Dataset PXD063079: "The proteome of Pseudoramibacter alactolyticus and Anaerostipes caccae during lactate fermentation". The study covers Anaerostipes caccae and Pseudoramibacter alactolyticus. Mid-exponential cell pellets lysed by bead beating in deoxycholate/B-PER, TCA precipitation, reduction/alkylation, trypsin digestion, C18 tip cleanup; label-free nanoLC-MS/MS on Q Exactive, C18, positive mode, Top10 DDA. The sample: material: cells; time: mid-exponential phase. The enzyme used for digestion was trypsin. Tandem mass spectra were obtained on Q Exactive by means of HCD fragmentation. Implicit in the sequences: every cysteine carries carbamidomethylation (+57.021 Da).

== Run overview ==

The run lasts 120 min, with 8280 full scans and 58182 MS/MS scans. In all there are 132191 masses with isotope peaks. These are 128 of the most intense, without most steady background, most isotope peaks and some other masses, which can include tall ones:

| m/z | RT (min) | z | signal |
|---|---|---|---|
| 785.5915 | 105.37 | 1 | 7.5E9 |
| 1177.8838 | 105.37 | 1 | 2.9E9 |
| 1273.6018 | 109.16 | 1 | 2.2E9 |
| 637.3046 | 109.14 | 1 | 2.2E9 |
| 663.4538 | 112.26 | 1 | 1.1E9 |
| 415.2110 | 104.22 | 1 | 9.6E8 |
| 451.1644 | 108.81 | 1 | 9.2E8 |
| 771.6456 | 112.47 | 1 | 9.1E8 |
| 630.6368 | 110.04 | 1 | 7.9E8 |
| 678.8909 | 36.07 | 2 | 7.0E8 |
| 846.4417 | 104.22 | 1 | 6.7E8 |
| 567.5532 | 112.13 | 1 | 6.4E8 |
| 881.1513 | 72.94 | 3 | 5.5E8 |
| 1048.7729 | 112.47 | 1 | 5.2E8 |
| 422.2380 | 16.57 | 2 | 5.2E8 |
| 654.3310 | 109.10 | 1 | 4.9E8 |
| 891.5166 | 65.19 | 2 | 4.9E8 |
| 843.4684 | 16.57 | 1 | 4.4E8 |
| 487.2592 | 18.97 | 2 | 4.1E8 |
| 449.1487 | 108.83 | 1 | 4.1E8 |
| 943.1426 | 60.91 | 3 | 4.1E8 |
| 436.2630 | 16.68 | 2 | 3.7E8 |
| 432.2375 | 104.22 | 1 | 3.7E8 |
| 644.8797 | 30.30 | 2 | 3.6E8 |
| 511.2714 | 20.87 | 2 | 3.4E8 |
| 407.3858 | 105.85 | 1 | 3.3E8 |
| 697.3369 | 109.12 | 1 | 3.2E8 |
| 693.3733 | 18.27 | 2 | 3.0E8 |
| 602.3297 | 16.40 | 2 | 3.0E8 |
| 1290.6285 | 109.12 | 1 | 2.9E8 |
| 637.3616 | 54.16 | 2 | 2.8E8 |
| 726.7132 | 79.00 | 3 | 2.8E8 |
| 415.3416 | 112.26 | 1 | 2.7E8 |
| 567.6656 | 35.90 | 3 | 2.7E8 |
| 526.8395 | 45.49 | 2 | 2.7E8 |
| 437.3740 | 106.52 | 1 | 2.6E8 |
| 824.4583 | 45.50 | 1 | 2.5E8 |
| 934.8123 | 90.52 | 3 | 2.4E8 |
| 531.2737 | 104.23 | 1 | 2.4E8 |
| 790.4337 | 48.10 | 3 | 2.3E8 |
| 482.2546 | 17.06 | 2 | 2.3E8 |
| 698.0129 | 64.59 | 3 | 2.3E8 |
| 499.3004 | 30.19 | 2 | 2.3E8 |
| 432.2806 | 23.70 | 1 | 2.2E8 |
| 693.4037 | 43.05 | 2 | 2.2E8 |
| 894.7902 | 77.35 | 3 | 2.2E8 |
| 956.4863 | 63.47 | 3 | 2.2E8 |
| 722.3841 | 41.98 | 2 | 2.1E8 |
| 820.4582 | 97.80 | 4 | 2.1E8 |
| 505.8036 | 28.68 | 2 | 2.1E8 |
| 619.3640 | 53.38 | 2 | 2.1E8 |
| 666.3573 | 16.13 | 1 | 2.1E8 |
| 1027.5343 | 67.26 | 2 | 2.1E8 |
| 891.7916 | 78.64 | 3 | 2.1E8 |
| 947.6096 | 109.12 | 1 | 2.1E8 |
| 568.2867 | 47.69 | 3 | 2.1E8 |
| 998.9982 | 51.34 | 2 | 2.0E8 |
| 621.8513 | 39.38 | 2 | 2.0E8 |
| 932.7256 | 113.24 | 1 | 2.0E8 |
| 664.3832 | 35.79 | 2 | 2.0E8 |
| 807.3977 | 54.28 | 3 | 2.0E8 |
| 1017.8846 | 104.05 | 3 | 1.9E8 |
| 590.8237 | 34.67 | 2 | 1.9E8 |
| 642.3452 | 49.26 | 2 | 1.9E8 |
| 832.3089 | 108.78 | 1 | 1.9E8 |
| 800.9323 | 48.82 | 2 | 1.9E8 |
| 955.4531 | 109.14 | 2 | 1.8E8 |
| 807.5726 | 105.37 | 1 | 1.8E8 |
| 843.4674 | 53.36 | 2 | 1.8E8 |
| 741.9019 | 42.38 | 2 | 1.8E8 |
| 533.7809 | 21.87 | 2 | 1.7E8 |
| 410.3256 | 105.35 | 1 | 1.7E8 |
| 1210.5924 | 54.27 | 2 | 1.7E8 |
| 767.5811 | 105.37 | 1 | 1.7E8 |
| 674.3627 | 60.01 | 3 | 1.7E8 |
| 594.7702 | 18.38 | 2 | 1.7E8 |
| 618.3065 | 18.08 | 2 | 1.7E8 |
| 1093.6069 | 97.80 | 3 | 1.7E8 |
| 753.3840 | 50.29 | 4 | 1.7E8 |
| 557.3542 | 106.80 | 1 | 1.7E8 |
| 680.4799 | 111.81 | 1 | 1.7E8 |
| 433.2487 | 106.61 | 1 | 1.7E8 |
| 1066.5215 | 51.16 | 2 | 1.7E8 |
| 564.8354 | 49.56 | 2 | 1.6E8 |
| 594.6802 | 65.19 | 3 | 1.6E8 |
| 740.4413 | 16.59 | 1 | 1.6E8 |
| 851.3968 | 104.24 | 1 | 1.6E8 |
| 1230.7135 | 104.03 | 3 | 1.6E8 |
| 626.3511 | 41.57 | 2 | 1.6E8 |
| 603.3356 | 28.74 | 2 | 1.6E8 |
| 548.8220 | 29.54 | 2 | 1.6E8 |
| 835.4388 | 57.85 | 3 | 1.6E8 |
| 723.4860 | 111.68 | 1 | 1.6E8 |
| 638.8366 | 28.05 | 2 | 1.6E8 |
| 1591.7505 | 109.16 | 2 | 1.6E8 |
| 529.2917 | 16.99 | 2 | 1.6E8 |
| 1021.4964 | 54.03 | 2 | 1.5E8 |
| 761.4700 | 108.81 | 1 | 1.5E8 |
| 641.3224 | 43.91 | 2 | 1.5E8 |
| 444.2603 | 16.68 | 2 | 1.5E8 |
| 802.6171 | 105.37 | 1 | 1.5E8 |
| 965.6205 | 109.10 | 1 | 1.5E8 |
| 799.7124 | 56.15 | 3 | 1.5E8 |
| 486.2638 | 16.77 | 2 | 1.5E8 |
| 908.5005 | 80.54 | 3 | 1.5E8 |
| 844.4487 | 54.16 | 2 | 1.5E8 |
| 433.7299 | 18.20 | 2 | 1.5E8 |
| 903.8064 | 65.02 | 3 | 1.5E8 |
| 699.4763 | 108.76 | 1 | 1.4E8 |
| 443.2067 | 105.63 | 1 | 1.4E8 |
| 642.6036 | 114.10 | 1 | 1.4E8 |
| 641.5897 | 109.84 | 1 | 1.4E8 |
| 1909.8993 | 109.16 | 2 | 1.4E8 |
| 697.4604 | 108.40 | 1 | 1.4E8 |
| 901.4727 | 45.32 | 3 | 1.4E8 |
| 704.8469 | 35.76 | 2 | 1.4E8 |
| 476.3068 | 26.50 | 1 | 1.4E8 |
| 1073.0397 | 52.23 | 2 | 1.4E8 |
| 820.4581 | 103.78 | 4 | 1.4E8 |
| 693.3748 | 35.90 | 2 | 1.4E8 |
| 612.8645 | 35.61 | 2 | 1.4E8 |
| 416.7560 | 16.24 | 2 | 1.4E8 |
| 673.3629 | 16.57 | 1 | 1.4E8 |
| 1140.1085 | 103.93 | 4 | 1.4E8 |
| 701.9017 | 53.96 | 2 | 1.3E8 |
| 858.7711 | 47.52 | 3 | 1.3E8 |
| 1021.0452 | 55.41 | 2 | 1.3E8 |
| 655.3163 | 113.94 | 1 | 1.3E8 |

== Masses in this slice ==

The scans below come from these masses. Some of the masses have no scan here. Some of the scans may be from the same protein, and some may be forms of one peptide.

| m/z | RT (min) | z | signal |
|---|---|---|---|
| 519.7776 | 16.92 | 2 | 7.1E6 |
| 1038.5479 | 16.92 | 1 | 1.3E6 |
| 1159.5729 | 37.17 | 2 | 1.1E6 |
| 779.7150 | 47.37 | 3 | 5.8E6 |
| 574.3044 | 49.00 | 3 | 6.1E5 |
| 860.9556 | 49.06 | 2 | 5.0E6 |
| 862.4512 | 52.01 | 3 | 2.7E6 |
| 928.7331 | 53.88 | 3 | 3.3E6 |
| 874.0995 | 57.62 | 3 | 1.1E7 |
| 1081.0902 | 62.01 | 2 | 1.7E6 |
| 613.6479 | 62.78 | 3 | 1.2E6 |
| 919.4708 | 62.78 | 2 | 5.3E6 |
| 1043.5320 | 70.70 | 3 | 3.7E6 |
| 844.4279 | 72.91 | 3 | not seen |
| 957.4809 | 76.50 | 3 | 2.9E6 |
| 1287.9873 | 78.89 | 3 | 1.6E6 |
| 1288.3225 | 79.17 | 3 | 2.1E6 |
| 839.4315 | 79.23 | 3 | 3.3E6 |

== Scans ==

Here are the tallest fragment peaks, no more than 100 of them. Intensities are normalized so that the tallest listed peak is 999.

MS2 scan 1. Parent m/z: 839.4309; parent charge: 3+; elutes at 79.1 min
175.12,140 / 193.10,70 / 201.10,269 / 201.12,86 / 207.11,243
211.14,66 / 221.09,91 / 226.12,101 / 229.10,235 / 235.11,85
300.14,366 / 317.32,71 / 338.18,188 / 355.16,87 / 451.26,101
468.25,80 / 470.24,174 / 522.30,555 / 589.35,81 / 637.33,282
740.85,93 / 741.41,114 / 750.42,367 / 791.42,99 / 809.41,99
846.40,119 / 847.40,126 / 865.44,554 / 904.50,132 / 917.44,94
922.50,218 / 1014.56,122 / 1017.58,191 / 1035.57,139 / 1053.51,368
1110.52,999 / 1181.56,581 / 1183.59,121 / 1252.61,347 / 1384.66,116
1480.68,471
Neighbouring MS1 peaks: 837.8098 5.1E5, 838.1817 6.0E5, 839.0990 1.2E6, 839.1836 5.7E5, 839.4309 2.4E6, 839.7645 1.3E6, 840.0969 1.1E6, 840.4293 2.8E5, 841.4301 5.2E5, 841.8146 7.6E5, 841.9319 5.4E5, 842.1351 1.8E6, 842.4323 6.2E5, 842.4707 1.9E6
Suggested sequence: FSVFTAVGLLPMAAGGMDIDAIYR as its M+1 isotope
Match confidence: 0.99
Runners-up: none in contention
Peak annotations:
m/z 175.12: y1
m/z 338.18: y2
m/z 451.26: y3
m/z 522.30: y4
m/z 637.33: y5
m/z 750.42: y6
m/z 865.44: y7
m/z 1053.51: y9
m/z 1110.52: y10
m/z 1181.56: y11
m/z 1252.61: y12
m/z 1480.68: y14
m/z 740.85: y14++
m/z 235.11: b2
m/z 809.41: b8
m/z 922.50: b9
m/z 791.42: b8-H2O
m/z 904.50: b9-H2O
m/z 1017.58: b10-H2O
m/z 207.11: a2
m/z 201.10: int. PM-CO
m/z 211.14: int. LP
m/z 229.10: int. PM
m/z 300.14: int. PMA

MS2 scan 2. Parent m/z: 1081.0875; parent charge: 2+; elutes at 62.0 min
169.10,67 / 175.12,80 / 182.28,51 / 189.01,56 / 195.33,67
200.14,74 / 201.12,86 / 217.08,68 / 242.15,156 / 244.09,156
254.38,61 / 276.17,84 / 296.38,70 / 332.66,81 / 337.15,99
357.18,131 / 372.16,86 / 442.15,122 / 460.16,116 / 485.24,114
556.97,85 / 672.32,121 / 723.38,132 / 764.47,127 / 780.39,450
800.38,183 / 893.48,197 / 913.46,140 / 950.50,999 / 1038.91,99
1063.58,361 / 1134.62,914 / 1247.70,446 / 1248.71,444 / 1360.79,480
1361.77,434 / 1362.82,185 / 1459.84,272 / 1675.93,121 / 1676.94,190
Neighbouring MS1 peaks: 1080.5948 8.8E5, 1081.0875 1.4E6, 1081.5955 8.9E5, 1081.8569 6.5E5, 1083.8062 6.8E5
Suggested sequence: IQDQSEVLIAIGIGGSYLGAR as its M+1 isotope
Match confidence: 0.99
Runners-up: none in contention
Peak annotations:
m/z 175.12: y1
m/z 723.38: y7
m/z 780.39: y8
m/z 893.48: y9
m/z 950.50: y10
m/z 1063.58: y11
m/z 1134.62: y12
m/z 1247.70: y13
m/z 1360.79: y14
m/z 1459.84: y15
m/z 1675.93: y17
m/z 242.15: b2
m/z 357.18: b3
m/z 485.24: b4
m/z 800.38: b7
m/z 913.46: b8
m/z 217.08: int. SE
m/z 244.09: int. QD
m/z 460.16: int. DQSE
m/z 1676.94: y17 M+1

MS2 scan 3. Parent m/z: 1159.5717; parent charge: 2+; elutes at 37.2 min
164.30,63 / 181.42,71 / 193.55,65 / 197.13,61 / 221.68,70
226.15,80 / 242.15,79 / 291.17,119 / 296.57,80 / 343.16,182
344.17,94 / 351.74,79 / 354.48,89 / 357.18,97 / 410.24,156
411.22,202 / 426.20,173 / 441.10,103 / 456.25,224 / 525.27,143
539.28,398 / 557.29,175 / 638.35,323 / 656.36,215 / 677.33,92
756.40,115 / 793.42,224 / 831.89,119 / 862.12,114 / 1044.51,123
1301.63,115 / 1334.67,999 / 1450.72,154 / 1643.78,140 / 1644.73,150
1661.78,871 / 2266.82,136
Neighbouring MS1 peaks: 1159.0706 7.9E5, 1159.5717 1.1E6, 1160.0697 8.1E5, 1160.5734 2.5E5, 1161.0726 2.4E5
Suggested sequence: AGVDLTVPDDPKNSDGLNFASGK as its M+1 isotope
Match confidence: 0.90
Runners-up: none in contention
Peak annotations:
m/z 291.17: y3
m/z 793.42: y8
m/z 1334.67: y13
m/z 1661.78: y16
m/z 343.16: b4
m/z 456.25: b5
m/z 557.29: b6
m/z 656.36: b7
m/z 1643.78: y16-H2O
m/z 1644.73: y16-NH3
m/z 539.28: b6-H2O
m/z 638.35: b7-H2O
m/z 197.13: int. VP
m/z 226.15: int. PK

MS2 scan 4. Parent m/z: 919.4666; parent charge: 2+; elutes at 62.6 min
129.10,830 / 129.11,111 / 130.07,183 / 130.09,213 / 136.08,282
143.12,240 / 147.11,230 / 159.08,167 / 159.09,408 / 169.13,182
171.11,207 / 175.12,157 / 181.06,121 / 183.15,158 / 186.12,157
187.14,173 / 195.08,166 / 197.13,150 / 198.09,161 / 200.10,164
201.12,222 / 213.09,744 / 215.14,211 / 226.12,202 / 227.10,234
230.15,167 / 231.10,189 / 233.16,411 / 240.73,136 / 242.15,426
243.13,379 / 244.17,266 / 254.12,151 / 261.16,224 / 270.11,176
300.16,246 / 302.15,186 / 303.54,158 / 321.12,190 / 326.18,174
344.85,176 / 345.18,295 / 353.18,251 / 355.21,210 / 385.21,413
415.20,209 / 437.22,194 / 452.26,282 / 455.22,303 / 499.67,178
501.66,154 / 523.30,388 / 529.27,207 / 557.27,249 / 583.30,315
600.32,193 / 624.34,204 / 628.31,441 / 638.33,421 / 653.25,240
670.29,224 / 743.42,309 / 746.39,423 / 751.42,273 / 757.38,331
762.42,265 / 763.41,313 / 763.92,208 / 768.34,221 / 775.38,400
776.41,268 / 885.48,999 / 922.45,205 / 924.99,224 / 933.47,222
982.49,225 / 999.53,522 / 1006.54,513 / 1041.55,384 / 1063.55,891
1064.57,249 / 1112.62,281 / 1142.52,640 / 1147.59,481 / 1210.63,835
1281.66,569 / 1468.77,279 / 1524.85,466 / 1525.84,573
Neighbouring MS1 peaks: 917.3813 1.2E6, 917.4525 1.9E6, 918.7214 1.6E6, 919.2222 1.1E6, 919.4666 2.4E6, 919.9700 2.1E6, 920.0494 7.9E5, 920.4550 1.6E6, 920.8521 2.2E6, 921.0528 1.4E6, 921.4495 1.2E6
Suggested sequence: AGLEWAFGPFYNQLPK
Match confidence: 0.99
Runners-up: none in contention
Peak annotations:
m/z 147.11: y1
m/z 244.17: y2
m/z 762.42: y6
m/z 1006.54: y8
m/z 1063.55: y9
m/z 1210.63: y10
m/z 1281.66: y11
m/z 242.15: b3
m/z 557.27: b5
m/z 628.31: b6
m/z 775.38: b7
m/z 129.10: y1-H2O
m/z 130.09: y1-NH3
m/z 353.18: b4-H2O
m/z 529.27: a5
m/z 300.16: int. GLE
m/z 302.15: int. FGP
m/z 136.08: immonium Y
m/z 159.09: immonium W

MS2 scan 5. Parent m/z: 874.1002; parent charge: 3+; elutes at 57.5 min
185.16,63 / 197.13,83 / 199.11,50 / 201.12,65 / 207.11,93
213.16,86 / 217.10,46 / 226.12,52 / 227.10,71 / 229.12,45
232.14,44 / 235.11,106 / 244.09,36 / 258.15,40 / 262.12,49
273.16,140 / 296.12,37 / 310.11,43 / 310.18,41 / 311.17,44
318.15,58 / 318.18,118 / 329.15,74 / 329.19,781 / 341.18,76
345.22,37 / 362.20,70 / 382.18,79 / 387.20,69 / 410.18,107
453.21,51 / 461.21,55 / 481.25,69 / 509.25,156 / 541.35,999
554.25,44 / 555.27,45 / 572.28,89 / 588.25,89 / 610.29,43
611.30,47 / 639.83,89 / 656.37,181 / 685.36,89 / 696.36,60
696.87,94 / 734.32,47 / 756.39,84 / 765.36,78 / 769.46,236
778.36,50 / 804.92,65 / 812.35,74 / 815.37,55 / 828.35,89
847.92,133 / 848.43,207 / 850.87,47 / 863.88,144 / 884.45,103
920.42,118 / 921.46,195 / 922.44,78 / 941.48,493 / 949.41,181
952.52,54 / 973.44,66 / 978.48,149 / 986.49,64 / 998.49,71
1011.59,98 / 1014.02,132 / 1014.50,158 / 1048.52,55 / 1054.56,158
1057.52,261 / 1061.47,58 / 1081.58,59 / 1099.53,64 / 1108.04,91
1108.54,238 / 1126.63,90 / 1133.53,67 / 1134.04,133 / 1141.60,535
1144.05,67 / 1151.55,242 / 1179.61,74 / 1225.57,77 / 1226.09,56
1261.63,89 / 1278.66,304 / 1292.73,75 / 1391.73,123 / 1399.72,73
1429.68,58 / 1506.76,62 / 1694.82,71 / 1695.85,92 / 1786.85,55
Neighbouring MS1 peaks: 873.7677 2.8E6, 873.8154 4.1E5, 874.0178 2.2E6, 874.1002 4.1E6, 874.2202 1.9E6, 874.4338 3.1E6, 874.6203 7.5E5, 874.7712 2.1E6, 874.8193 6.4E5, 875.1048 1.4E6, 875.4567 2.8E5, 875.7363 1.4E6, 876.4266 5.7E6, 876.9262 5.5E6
Suggested sequence: GLFSTSANFSTDLHSIGQAIQDGPR as its M+1 isotope
Match confidence: 0.99
Runners-up: none in contention
Peak annotations:
m/z 329.19: y3
m/z 572.28: y5
m/z 685.36: y6
m/z 756.39: y7
m/z 884.45: y8
m/z 941.48: y9
m/z 1054.56: y10
m/z 1141.60: y11
m/z 1278.66: y12
m/z 639.83: y12++
m/z 1391.73: y13
m/z 696.36: y13++
m/z 1506.76: y14
m/z 1694.82: y16
m/z 847.92: y16++
m/z 921.46: y17++
m/z 978.48: y18++
m/z 1014.02: y19++
m/z 1057.52: y20++
m/z 1108.04: y21++
m/z 1151.55: y22++
m/z 318.18: b3
m/z 1261.63: y12-NH3
m/z 1048.52: y20-H2O++
m/z 1099.53: y21-NH3++
m/z 387.20: b4-H2O
m/z 201.12: int. SI
m/z 207.11: int. FS-CO
m/z 217.10: int. FS-H2O
m/z 229.12: int. DL
m/z 235.11: int. FS
m/z 244.09: int. QD
m/z 258.15: int. SIG
m/z 262.12: int. NF
m/z 453.21: int. DLHS
m/z 696.87: y13++ M+1
m/z 848.43: y16++ M+1
m/z 1108.54: y21++ M+1

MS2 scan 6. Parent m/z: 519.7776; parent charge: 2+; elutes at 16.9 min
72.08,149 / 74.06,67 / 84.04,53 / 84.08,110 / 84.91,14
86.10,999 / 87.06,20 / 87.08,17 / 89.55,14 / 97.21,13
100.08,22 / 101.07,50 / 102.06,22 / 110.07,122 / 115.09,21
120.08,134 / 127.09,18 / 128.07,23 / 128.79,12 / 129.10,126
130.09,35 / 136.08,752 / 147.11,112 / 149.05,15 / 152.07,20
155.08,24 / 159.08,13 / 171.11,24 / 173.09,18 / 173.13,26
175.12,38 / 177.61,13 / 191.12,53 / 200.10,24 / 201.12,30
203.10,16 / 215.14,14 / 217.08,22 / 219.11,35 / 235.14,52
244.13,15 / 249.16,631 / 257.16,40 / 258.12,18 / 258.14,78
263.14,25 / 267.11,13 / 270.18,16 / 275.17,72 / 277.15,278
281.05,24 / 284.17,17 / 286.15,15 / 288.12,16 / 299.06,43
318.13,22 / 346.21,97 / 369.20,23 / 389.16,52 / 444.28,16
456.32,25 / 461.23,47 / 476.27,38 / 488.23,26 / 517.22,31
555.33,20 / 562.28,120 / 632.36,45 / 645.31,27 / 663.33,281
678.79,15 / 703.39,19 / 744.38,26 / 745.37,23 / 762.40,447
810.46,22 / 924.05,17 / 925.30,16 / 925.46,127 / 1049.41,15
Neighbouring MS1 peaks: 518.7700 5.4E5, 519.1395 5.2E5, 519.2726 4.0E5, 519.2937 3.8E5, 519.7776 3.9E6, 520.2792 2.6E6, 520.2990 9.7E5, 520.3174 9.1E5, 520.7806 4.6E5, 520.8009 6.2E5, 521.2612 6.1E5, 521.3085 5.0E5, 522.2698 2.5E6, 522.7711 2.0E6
Suggested sequence: IYVTTDAQK
Match confidence: 0.99
Runners-up: none in contention
Peak annotations:
m/z 147.11: y1
m/z 275.17: y2
m/z 346.21: y3
m/z 461.23: y4
m/z 562.28: y5
m/z 663.33: y6
m/z 762.40: y7
m/z 925.46: y8
m/z 277.15: b2
m/z 129.10: y1-H2O
m/z 130.09: y1-NH3
m/z 257.16: y2-H2O
m/z 258.14: y2-NH3
m/z 645.31: y6-H2O
m/z 744.38: y7-H2O
m/z 745.37: y7-NH3
m/z 249.16: a2
m/z 173.13: int. VT-CO
m/z 200.10: int. AQ
m/z 201.12: int. VT
m/z 203.10: int. TT
m/z 217.08: int. TD
m/z 235.14: int. YV-CO
m/z 263.14: int. YV
m/z 288.12: int. TDA
m/z 318.13: int. TTD
m/z 389.16: int. TTDA
m/z 72.08: immonium V
m/z 74.06: immonium T
m/z 84.04: immonium Q-NH3
m/z 84.08: immonium K-NH3
m/z 86.10: immonium L/I
m/z 101.07: immonium Q
m/z 136.08: immonium Y

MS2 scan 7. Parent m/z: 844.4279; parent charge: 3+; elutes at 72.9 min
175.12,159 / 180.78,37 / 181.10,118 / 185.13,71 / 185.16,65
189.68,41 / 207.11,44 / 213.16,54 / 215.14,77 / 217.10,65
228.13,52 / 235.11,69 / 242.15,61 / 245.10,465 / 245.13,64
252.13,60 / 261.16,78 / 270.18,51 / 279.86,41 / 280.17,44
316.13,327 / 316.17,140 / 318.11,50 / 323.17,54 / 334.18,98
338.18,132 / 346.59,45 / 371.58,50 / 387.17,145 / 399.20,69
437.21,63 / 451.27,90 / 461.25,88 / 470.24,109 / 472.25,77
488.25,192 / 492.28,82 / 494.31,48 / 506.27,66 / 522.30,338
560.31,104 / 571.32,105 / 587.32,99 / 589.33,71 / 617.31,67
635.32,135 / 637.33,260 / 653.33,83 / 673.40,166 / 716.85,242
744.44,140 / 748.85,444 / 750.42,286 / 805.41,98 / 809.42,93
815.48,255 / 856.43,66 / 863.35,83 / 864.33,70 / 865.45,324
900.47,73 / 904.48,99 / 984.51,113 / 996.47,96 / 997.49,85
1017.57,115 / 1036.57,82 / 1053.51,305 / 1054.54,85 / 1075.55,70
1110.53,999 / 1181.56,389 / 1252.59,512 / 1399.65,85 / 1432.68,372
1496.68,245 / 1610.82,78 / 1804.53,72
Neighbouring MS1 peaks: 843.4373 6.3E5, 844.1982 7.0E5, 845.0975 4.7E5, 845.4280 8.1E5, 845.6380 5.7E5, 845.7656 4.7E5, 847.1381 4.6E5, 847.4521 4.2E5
Suggested sequence: FSVFTAVGLLPM(ox)AAGGMDIDAIYR
Match confidence: 0.99
Runners-up: none in contention
Peak annotations:
m/z 175.12: y1
m/z 338.18: y2
m/z 451.27: y3
m/z 522.30: y4
m/z 637.33: y5
m/z 750.42: y6
m/z 865.45: y7
m/z 996.47: y8
m/z 1053.51: y9
m/z 1110.53: y10
m/z 1181.56: y11
m/z 1252.59: y12
m/z 1399.65: y13
m/z 1496.68: y14
m/z 748.85: y14++
m/z 235.11: b2
m/z 334.18: b3
m/z 653.33: b6
m/z 809.42: b8
m/z 716.85: y14-CH4SO++
m/z 217.10: b2-H2O
m/z 316.17: b3-H2O
m/z 635.32: b6-H2O
m/z 904.48: b9-H2O
m/z 1017.57: b10-H2O
m/z 207.11: a2
m/z 185.13: int. AI
m/z 228.13: int. AVG
m/z 245.10: int. PM(ox)
m/z 270.18: int. VGL
m/z 316.13: int. PM(ox)A
m/z 387.17: int. PM(ox)AA

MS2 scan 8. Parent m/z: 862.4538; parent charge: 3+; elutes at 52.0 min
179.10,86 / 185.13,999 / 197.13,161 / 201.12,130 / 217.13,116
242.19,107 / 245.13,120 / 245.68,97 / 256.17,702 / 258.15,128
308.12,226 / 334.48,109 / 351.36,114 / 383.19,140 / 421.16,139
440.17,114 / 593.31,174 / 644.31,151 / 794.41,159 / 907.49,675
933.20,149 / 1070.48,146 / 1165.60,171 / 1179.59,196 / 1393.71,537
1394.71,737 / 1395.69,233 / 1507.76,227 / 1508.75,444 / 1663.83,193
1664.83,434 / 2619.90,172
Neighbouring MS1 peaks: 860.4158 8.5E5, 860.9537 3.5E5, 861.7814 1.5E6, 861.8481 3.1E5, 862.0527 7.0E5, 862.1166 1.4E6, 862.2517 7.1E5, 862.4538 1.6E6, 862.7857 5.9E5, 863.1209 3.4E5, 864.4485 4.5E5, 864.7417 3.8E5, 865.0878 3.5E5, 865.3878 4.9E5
Suggested sequence: ALAISGYMIGVNPFNQPGVESYKK as its M+2 isotope
Match confidence: 0.85
Runners-up: none in contention
Peak annotations:
m/z 907.49: y8
m/z 1393.71: y12
m/z 1507.76: y13
m/z 1663.83: y15
m/z 185.13: b2
m/z 256.17: b3
m/z 201.12: int. IS
m/z 217.13: int. PF-CO
m/z 245.13: int. PF
m/z 258.15: int. ISG
m/z 308.12: int. SGY
m/z 383.19: int. PGVE
m/z 1394.71: y12 M+1
m/z 1664.83: y15 M+1

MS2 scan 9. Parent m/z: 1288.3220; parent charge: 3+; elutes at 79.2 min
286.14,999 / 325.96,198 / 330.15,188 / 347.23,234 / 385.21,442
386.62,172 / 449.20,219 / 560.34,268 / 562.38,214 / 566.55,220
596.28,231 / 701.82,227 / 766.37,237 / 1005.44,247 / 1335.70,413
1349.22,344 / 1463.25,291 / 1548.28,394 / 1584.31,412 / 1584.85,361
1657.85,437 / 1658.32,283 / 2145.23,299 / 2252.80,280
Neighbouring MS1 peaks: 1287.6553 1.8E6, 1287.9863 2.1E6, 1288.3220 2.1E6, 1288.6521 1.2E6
Suggested sequence: GVEVYFAGN(deam)NISSDYVQNLIDIIGNRDFSVNVISK as its M+2 isotope
Match confidence: 0.20
Runners-up: GVEVYFAGNNISSDYVQN(deam)LIDIIGNRDFSVNVISK as its M+2 isotope, probability 0.15; GVEVYFAGNN(deam)ISSDYVQNLIDIIGNRDFSVNVISK as its M+2 isotope, probability 0.15
Peak annotations (top candidate):
m/z 347.23: y3
m/z 560.34: y5
m/z 1335.70: y12
m/z 1548.28: y28++
m/z 286.14: b3
m/z 385.21: b4
m/z 766.37: b7
m/z 449.20: int. DFSV

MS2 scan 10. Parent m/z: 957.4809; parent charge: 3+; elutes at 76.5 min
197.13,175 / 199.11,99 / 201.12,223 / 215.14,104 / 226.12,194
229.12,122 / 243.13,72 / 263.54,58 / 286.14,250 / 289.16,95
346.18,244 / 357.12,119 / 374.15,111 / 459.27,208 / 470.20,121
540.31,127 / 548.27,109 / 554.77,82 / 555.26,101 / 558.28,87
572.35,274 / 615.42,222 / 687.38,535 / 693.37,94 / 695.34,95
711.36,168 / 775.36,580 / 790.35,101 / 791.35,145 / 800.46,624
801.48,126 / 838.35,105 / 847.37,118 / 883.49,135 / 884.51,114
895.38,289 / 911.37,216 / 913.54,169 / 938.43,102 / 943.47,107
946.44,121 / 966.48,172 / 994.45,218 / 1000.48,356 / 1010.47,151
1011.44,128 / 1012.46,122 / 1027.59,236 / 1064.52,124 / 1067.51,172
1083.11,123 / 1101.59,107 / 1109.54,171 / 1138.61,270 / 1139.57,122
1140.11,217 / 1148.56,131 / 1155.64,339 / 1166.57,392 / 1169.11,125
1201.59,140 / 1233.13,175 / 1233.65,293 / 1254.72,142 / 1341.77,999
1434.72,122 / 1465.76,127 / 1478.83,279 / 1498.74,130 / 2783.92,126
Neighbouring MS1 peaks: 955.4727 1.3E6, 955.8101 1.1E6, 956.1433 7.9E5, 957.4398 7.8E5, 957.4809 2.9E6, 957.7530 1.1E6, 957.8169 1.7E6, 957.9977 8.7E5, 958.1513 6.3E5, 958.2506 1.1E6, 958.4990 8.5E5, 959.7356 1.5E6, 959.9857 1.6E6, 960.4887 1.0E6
Suggested sequence: GVEVYFAGNNISSDYVQNLIDIIGNR
Match confidence: 0.99
Runners-up: none in contention
Peak annotations:
m/z 289.16: y2
m/z 346.18: y3
m/z 459.27: y4
m/z 572.35: y5
m/z 687.38: y6
m/z 800.46: y7
m/z 913.54: y8
m/z 1027.59: y9
m/z 1155.64: y10
m/z 1254.72: y11
m/z 286.14: b3
m/z 548.27: b5
m/z 695.34: b6
m/z 1138.61: y10-NH3

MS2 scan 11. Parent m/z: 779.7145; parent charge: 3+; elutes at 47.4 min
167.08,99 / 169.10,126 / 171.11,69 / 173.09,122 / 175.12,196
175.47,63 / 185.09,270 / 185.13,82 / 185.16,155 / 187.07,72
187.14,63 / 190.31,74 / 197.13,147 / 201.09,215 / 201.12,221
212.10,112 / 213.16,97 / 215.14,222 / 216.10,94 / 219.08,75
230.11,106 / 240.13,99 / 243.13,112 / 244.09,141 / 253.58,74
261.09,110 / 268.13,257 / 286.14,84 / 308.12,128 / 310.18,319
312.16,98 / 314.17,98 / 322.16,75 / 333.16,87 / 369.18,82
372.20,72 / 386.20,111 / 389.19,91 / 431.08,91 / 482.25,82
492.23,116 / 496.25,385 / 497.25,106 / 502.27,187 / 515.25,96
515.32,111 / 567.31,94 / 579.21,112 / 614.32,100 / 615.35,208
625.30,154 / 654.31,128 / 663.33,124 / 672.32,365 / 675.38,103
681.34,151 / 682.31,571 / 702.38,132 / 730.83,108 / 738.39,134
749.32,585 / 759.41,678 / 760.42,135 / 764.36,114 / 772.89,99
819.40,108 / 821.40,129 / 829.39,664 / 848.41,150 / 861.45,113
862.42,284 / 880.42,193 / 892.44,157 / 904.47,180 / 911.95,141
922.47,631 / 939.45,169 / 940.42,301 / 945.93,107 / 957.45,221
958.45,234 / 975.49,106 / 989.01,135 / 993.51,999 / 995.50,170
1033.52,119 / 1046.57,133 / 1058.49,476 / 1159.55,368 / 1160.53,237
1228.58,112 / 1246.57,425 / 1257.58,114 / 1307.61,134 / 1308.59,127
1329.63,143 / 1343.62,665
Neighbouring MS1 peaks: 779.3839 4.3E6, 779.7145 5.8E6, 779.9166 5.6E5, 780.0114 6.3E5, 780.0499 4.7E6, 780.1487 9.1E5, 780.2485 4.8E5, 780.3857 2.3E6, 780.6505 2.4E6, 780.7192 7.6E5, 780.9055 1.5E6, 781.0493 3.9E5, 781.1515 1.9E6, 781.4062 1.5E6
Suggested sequence: KMEILSGYAPSTTQFGEWYK as its M+1 isotope
Match confidence: 0.99
Runners-up: none in contention
Peak annotations:
m/z 310.18: y2
m/z 496.25: y3
m/z 625.30: y4
m/z 682.31: y5
m/z 829.39: y6
m/z 957.45: y7
m/z 1058.49: y8
m/z 1159.55: y9
m/z 1246.57: y10
m/z 1343.62: y11
m/z 672.32: y11++
m/z 389.19: b3
m/z 502.27: b4
m/z 615.35: b5
m/z 702.38: b6
m/z 759.41: b7
m/z 922.47: b8
m/z 993.51: b9
m/z 497.25: b9++
m/z 333.16: y5-NH3++
m/z 939.45: y7-H2O
m/z 940.42: y7-NH3
m/z 1228.58: y10-H2O
m/z 904.47: b8-H2O
m/z 975.49: b9-H2O
m/z 681.34: b13-H2O++
m/z 819.40: b15-NH3++
m/z 911.95: b17-H2O++
m/z 167.08: int. PS-H2O
m/z 169.10: int. AP
m/z 185.09: int. PS
m/z 187.07: int. GE
m/z 201.12: int. LS
m/z 212.10: int. TQ-H2O
m/z 215.14: int. EI-CO
m/z 230.11: int. TQ
m/z 243.13: int. EI
m/z 261.09: int. ME
m/z 268.13: int. PST-H2O
m/z 286.14: int. PST
m/z 308.12: int. SGY
m/z 515.25: int. PSTTQ
m/z 958.45: y7 M+1

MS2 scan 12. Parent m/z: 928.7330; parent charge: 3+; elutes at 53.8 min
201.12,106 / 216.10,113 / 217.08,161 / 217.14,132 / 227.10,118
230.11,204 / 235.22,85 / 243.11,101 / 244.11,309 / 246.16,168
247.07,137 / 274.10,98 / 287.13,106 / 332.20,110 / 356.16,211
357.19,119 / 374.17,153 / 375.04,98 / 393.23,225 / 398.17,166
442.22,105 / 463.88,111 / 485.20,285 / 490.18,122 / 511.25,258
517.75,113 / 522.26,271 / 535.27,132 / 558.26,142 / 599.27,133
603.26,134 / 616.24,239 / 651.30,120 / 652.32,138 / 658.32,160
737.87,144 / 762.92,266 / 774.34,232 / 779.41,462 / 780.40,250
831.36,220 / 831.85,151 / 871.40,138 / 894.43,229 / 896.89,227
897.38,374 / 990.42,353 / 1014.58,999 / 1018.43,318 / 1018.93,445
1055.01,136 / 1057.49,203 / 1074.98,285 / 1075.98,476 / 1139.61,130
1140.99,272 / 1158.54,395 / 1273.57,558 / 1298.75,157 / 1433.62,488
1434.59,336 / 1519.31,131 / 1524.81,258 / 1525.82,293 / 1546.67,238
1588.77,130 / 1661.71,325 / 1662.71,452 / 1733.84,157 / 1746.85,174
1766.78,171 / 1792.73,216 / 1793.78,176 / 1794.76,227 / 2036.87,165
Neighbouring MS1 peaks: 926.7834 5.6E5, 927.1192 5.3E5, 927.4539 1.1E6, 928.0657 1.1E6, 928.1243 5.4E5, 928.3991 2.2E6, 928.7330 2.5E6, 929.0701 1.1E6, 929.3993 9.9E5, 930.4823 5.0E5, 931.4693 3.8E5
Suggested sequence: TGAGSEMLGWMDLCDTYDKEEFAR as its M+2 isotope
Match confidence: 0.99
Runners-up: none in contention
Peak annotations:
m/z 246.16: y2
m/z 393.23: y3
m/z 522.26: y4
m/z 651.30: y5
m/z 779.41: y6
m/z 894.43: y7
m/z 1057.49: y8
m/z 1158.54: y9
m/z 1273.57: y10
m/z 1433.62: y11
m/z 1546.67: y12
m/z 1661.71: y13
m/z 831.36: y13++
m/z 1792.73: y14
m/z 896.89: y14++
m/z 1018.43: y16++
m/z 1074.98: y17++
m/z 230.11: b3
m/z 287.13: b4
m/z 374.17: b5
m/z 990.42: b10
m/z 356.16: b5-H2O
m/z 485.20: b6-H2O
m/z 616.24: b7-H2O
m/z 216.10: int. AGS
m/z 274.10: int. GSE
m/z 357.19: int. LGW
m/z 490.18: int. GWMD
m/z 897.38: y14++ M+1
m/z 1018.93: y16++ M+1
m/z 1662.71: y13 M+1

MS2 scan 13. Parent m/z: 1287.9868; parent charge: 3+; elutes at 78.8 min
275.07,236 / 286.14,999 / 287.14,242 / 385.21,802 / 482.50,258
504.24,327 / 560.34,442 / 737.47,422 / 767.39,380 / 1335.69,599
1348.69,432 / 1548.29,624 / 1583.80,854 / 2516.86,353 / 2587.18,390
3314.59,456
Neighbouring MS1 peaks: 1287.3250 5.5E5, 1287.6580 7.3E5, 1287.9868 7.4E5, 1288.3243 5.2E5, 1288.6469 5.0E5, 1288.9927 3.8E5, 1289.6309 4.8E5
Suggested sequence: GVEVYFAGN(deam)NISSDYVQNLIDIIGNRDFSVNVISK as its M+1 isotope
Match confidence: 0.35
Runners-up: GVEVYFAGNN(deam)ISSDYVQNLIDIIGNRDFSVNVISK as its M+1 isotope, probability 0.25
Peak annotations (top candidate):
m/z 560.34: y5
m/z 1335.69: y12
m/z 1348.69: y24++
m/z 1548.29: y28++
m/z 1583.80: y29++
m/z 286.14: b3
m/z 385.21: b4

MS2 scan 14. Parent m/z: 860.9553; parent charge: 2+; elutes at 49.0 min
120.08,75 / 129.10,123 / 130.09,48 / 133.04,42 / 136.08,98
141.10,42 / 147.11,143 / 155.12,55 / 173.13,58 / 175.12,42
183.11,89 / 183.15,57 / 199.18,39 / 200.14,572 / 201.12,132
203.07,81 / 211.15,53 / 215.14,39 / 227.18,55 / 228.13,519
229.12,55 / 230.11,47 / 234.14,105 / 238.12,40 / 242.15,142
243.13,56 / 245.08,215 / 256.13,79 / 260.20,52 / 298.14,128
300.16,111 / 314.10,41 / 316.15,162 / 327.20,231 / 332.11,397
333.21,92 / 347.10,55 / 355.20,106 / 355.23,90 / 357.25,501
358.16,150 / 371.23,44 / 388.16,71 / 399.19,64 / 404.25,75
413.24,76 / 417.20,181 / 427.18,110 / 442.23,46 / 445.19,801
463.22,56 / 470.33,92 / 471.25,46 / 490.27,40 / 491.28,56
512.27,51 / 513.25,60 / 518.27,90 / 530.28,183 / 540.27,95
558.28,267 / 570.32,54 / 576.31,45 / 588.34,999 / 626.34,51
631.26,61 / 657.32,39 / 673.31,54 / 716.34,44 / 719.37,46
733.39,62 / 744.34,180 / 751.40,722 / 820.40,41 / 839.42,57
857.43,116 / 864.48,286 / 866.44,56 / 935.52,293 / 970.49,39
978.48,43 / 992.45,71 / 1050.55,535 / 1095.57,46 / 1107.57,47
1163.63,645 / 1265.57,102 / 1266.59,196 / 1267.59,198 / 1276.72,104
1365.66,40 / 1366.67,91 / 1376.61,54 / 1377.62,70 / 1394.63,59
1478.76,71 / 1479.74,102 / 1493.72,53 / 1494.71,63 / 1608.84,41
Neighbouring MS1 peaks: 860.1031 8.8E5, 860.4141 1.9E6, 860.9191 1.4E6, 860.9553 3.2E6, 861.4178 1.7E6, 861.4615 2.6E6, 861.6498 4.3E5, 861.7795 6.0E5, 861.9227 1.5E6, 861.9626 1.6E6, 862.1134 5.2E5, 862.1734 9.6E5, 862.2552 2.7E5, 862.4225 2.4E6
Suggested sequence: ISDEILDAIYPSAVSK
Match confidence: 0.99
Runners-up: none in contention
Peak annotations:
m/z 147.11: y1
m/z 234.14: y2
m/z 333.21: y3
m/z 404.25: y4
m/z 491.28: y5
m/z 588.34: y6
m/z 751.40: y7
m/z 864.48: y8
m/z 935.52: y9
m/z 1050.55: y10
m/z 1163.63: y11
m/z 1276.72: y12
m/z 201.12: b2
m/z 316.15: b3
m/z 445.19: b4
m/z 558.28: b5
m/z 857.43: b8
m/z 129.10: y1-H2O
m/z 130.09: y1-NH3
m/z 570.32: y6-H2O
m/z 733.39: y7-H2O
m/z 183.11: b2-H2O
m/z 298.14: b3-H2O
m/z 427.18: b4-H2O
m/z 540.27: b5-H2O
m/z 839.42: b8-H2O
m/z 173.13: a2
m/z 417.20: a4
m/z 530.28: a5
m/z 199.18: int. IL-CO
m/z 203.07: int. SD
m/z 215.14: int. EI-CO
m/z 227.18: int. IL
m/z 229.12: int. LD
m/z 238.12: int. PSA-H2O
m/z 243.13: int. EI
m/z 245.08: int. DE
m/z 256.13: int. PSA
m/z 300.16: int. LDA
m/z 314.10: int. SDE-H2O
m/z 332.11: int. SDE
m/z 355.20: int. PSAV
m/z 358.16: int. DEI
m/z 413.24: int. ILDA
m/z 442.23: int. PSAVS
m/z 463.22: int. DAIY
m/z 136.08: immonium Y
Looks chimeric with: IQLVGDDLFVTNTER/2 at m/z 860.45, with y1 175.12, b2 242.15, b3 355.23, y6 719.37, y7 866.44, y11 1266.59, y12 1365.66

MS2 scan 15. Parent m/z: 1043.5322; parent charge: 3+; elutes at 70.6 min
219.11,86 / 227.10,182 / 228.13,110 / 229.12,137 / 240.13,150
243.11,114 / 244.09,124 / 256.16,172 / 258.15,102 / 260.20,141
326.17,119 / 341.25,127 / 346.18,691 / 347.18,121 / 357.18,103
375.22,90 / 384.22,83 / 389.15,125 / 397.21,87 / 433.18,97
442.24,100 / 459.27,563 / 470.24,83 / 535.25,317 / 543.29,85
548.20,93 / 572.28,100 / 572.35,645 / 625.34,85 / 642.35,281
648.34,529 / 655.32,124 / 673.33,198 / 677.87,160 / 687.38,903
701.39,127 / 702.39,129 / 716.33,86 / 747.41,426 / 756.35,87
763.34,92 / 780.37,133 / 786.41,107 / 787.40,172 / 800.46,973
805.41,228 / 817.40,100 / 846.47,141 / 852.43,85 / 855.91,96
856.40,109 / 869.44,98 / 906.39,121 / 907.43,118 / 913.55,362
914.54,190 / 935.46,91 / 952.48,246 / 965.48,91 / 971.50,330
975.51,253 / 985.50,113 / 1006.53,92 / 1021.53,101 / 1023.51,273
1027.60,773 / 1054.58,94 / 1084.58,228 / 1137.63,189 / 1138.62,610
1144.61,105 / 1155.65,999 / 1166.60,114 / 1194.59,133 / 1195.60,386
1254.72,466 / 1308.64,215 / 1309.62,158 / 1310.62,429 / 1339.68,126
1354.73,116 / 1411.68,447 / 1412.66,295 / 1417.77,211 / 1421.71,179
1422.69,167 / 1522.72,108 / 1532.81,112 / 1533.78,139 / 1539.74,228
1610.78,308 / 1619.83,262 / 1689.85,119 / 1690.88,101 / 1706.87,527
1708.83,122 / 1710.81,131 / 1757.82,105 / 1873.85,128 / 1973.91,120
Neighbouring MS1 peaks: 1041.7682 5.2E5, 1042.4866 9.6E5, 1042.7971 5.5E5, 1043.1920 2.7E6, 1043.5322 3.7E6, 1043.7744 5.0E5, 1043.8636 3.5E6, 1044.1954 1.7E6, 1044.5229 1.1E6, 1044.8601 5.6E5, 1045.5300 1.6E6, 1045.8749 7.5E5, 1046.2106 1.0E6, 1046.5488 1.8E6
Suggested sequence: EKGVEVYFAGNNISSDYVQNLIDIIGNR as its M+1 isotope
Match confidence: 0.98
Runners-up: none in contention
Peak annotations:
m/z 346.18: y3
m/z 459.27: y4
m/z 572.35: y5
m/z 687.38: y6
m/z 800.46: y7
m/z 913.55: y8
m/z 1027.60: y9
m/z 1155.65: y10
m/z 1254.72: y11
m/z 1417.77: y12
m/z 1532.81: y13
m/z 1619.83: y14
m/z 1706.87: y15
m/z 258.15: b2
m/z 543.29: b5
m/z 642.35: b6
m/z 805.41: b7
m/z 952.48: b8
m/z 1023.51: b9
m/z 1194.59: b11
m/z 1308.64: b12
m/z 1421.71: b13
m/z 1710.81: b16
m/z 855.91: b16++
m/z 1873.85: b17
m/z 442.24: y4-NH3
m/z 1137.63: y10-H2O
m/z 1138.62: y10-NH3
m/z 1689.85: y15-NH3
m/z 240.13: b2-H2O
m/z 397.21: b4-NH3
m/z 787.40: b7-H2O
m/z 935.46: b8-NH3
m/z 219.11: int. FA
m/z 228.13: int. NI
m/z 229.12: int. VE
m/z 243.11: int. QN
m/z 856.40: b16++ M+1
m/z 1195.60: b11 M+1

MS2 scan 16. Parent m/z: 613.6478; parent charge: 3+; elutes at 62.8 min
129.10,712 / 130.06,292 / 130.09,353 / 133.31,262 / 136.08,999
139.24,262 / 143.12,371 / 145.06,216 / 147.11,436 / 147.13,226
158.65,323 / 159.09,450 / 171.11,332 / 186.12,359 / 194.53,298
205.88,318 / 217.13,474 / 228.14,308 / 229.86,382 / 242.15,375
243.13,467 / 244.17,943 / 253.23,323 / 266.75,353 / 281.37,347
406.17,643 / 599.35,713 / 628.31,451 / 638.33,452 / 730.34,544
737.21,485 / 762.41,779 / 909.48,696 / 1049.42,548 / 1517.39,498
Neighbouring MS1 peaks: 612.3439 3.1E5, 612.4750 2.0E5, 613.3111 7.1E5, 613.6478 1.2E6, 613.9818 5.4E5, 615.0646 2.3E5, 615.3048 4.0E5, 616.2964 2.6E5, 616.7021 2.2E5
Suggested sequence: AGLEWAFGPFYNQLPK as its M+1 isotope
Match confidence: 0.90
Runners-up: none in contention
Peak annotations:
m/z 147.11: y1
m/z 244.17: y2
m/z 599.35: y5
m/z 762.41: y6
m/z 909.48: y7
m/z 242.15: b3
m/z 628.31: b6
m/z 129.10: y1-H2O
m/z 130.09: y1-NH3
m/z 406.17: int. YNQ
m/z 136.08: immonium Y
m/z 159.09: immonium W

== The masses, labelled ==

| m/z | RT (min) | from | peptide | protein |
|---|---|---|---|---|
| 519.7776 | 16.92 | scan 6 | IYVTTDAQK | pgi |
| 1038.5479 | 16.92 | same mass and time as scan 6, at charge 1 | IYVTTDAQK | pgi |
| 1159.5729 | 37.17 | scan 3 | AGVDLTVPDDPKNSDGLNFASGK as its M+1 isotope | pgi |
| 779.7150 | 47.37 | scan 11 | KMEILSGYAPSTTQFGEWYK as its M+1 isotope | pgi |
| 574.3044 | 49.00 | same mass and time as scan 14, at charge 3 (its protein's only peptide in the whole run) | ISDEILDAIYPSAVSK | Asp23/Gls24 family envelope stress response protein (E6MEV5) (rests on one peptide) |
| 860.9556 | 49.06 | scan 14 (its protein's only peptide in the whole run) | ISDEILDAIYPSAVSK | Asp23/Gls24 family envelope stress response protein (E6MEV5) (rests on one peptide) |
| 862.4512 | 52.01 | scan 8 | ALAISGYMIGVNPFNQPGVESYKK as its M+2 isotope | pgi |
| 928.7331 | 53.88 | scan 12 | TGAGSEMLGWMDLCDTYDKEEFAR as its M+2 isotope | pgi |
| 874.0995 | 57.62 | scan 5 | GLFSTSANFSTDLHSIGQAIQDGPR as its M+1 isotope | pgi |
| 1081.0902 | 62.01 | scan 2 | IQDQSEVLIAIGIGGSYLGAR as its M+1 isotope | pgi |
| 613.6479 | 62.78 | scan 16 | AGLEWAFGPFYNQLPK as its M+1 isotope | pgi |
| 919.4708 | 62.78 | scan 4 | AGLEWAFGPFYNQLPK | pgi |
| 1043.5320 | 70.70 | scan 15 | EKGVEVYFAGNNISSDYVQNLIDIIGNR as its M+1 isotope | pgi |
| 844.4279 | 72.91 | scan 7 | FSVFTAVGLLPM(ox)AAGGMDIDAIYR | pgi |
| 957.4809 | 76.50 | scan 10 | GVEVYFAGNNISSDYVQNLIDIIGNR | pgi |
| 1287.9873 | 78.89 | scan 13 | GVEVYFAGN(deam)NISSDYVQNLIDIIGNRDFSVNVISK as its M+1 isotope (only a guess) | pgi, if the peptide is right |
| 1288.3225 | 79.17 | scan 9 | GVEVYFAGN(deam)NISSDYVQNLIDIIGNRDFSVNVISK as its M+2 isotope (only a guess) | pgi, if the peptide is right |
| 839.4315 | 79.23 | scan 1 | FSVFTAVGLLPMAAGGMDIDAIYR as its M+1 isotope | pgi |

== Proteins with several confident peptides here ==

- Scans 1, 2, 3, 4, 5, 6, 7, 8, 10, 11, 12, 15 and 16: 11 peptides of Glucose-6-phosphate isomerase (pgi, E6ME30). These scans cover residues 35-58, 66-130, 170-178, 203-226, 261-280, 293-317, 329-351 and 398-421 of its 447 residues. Scans 9 and 13 may belong here too.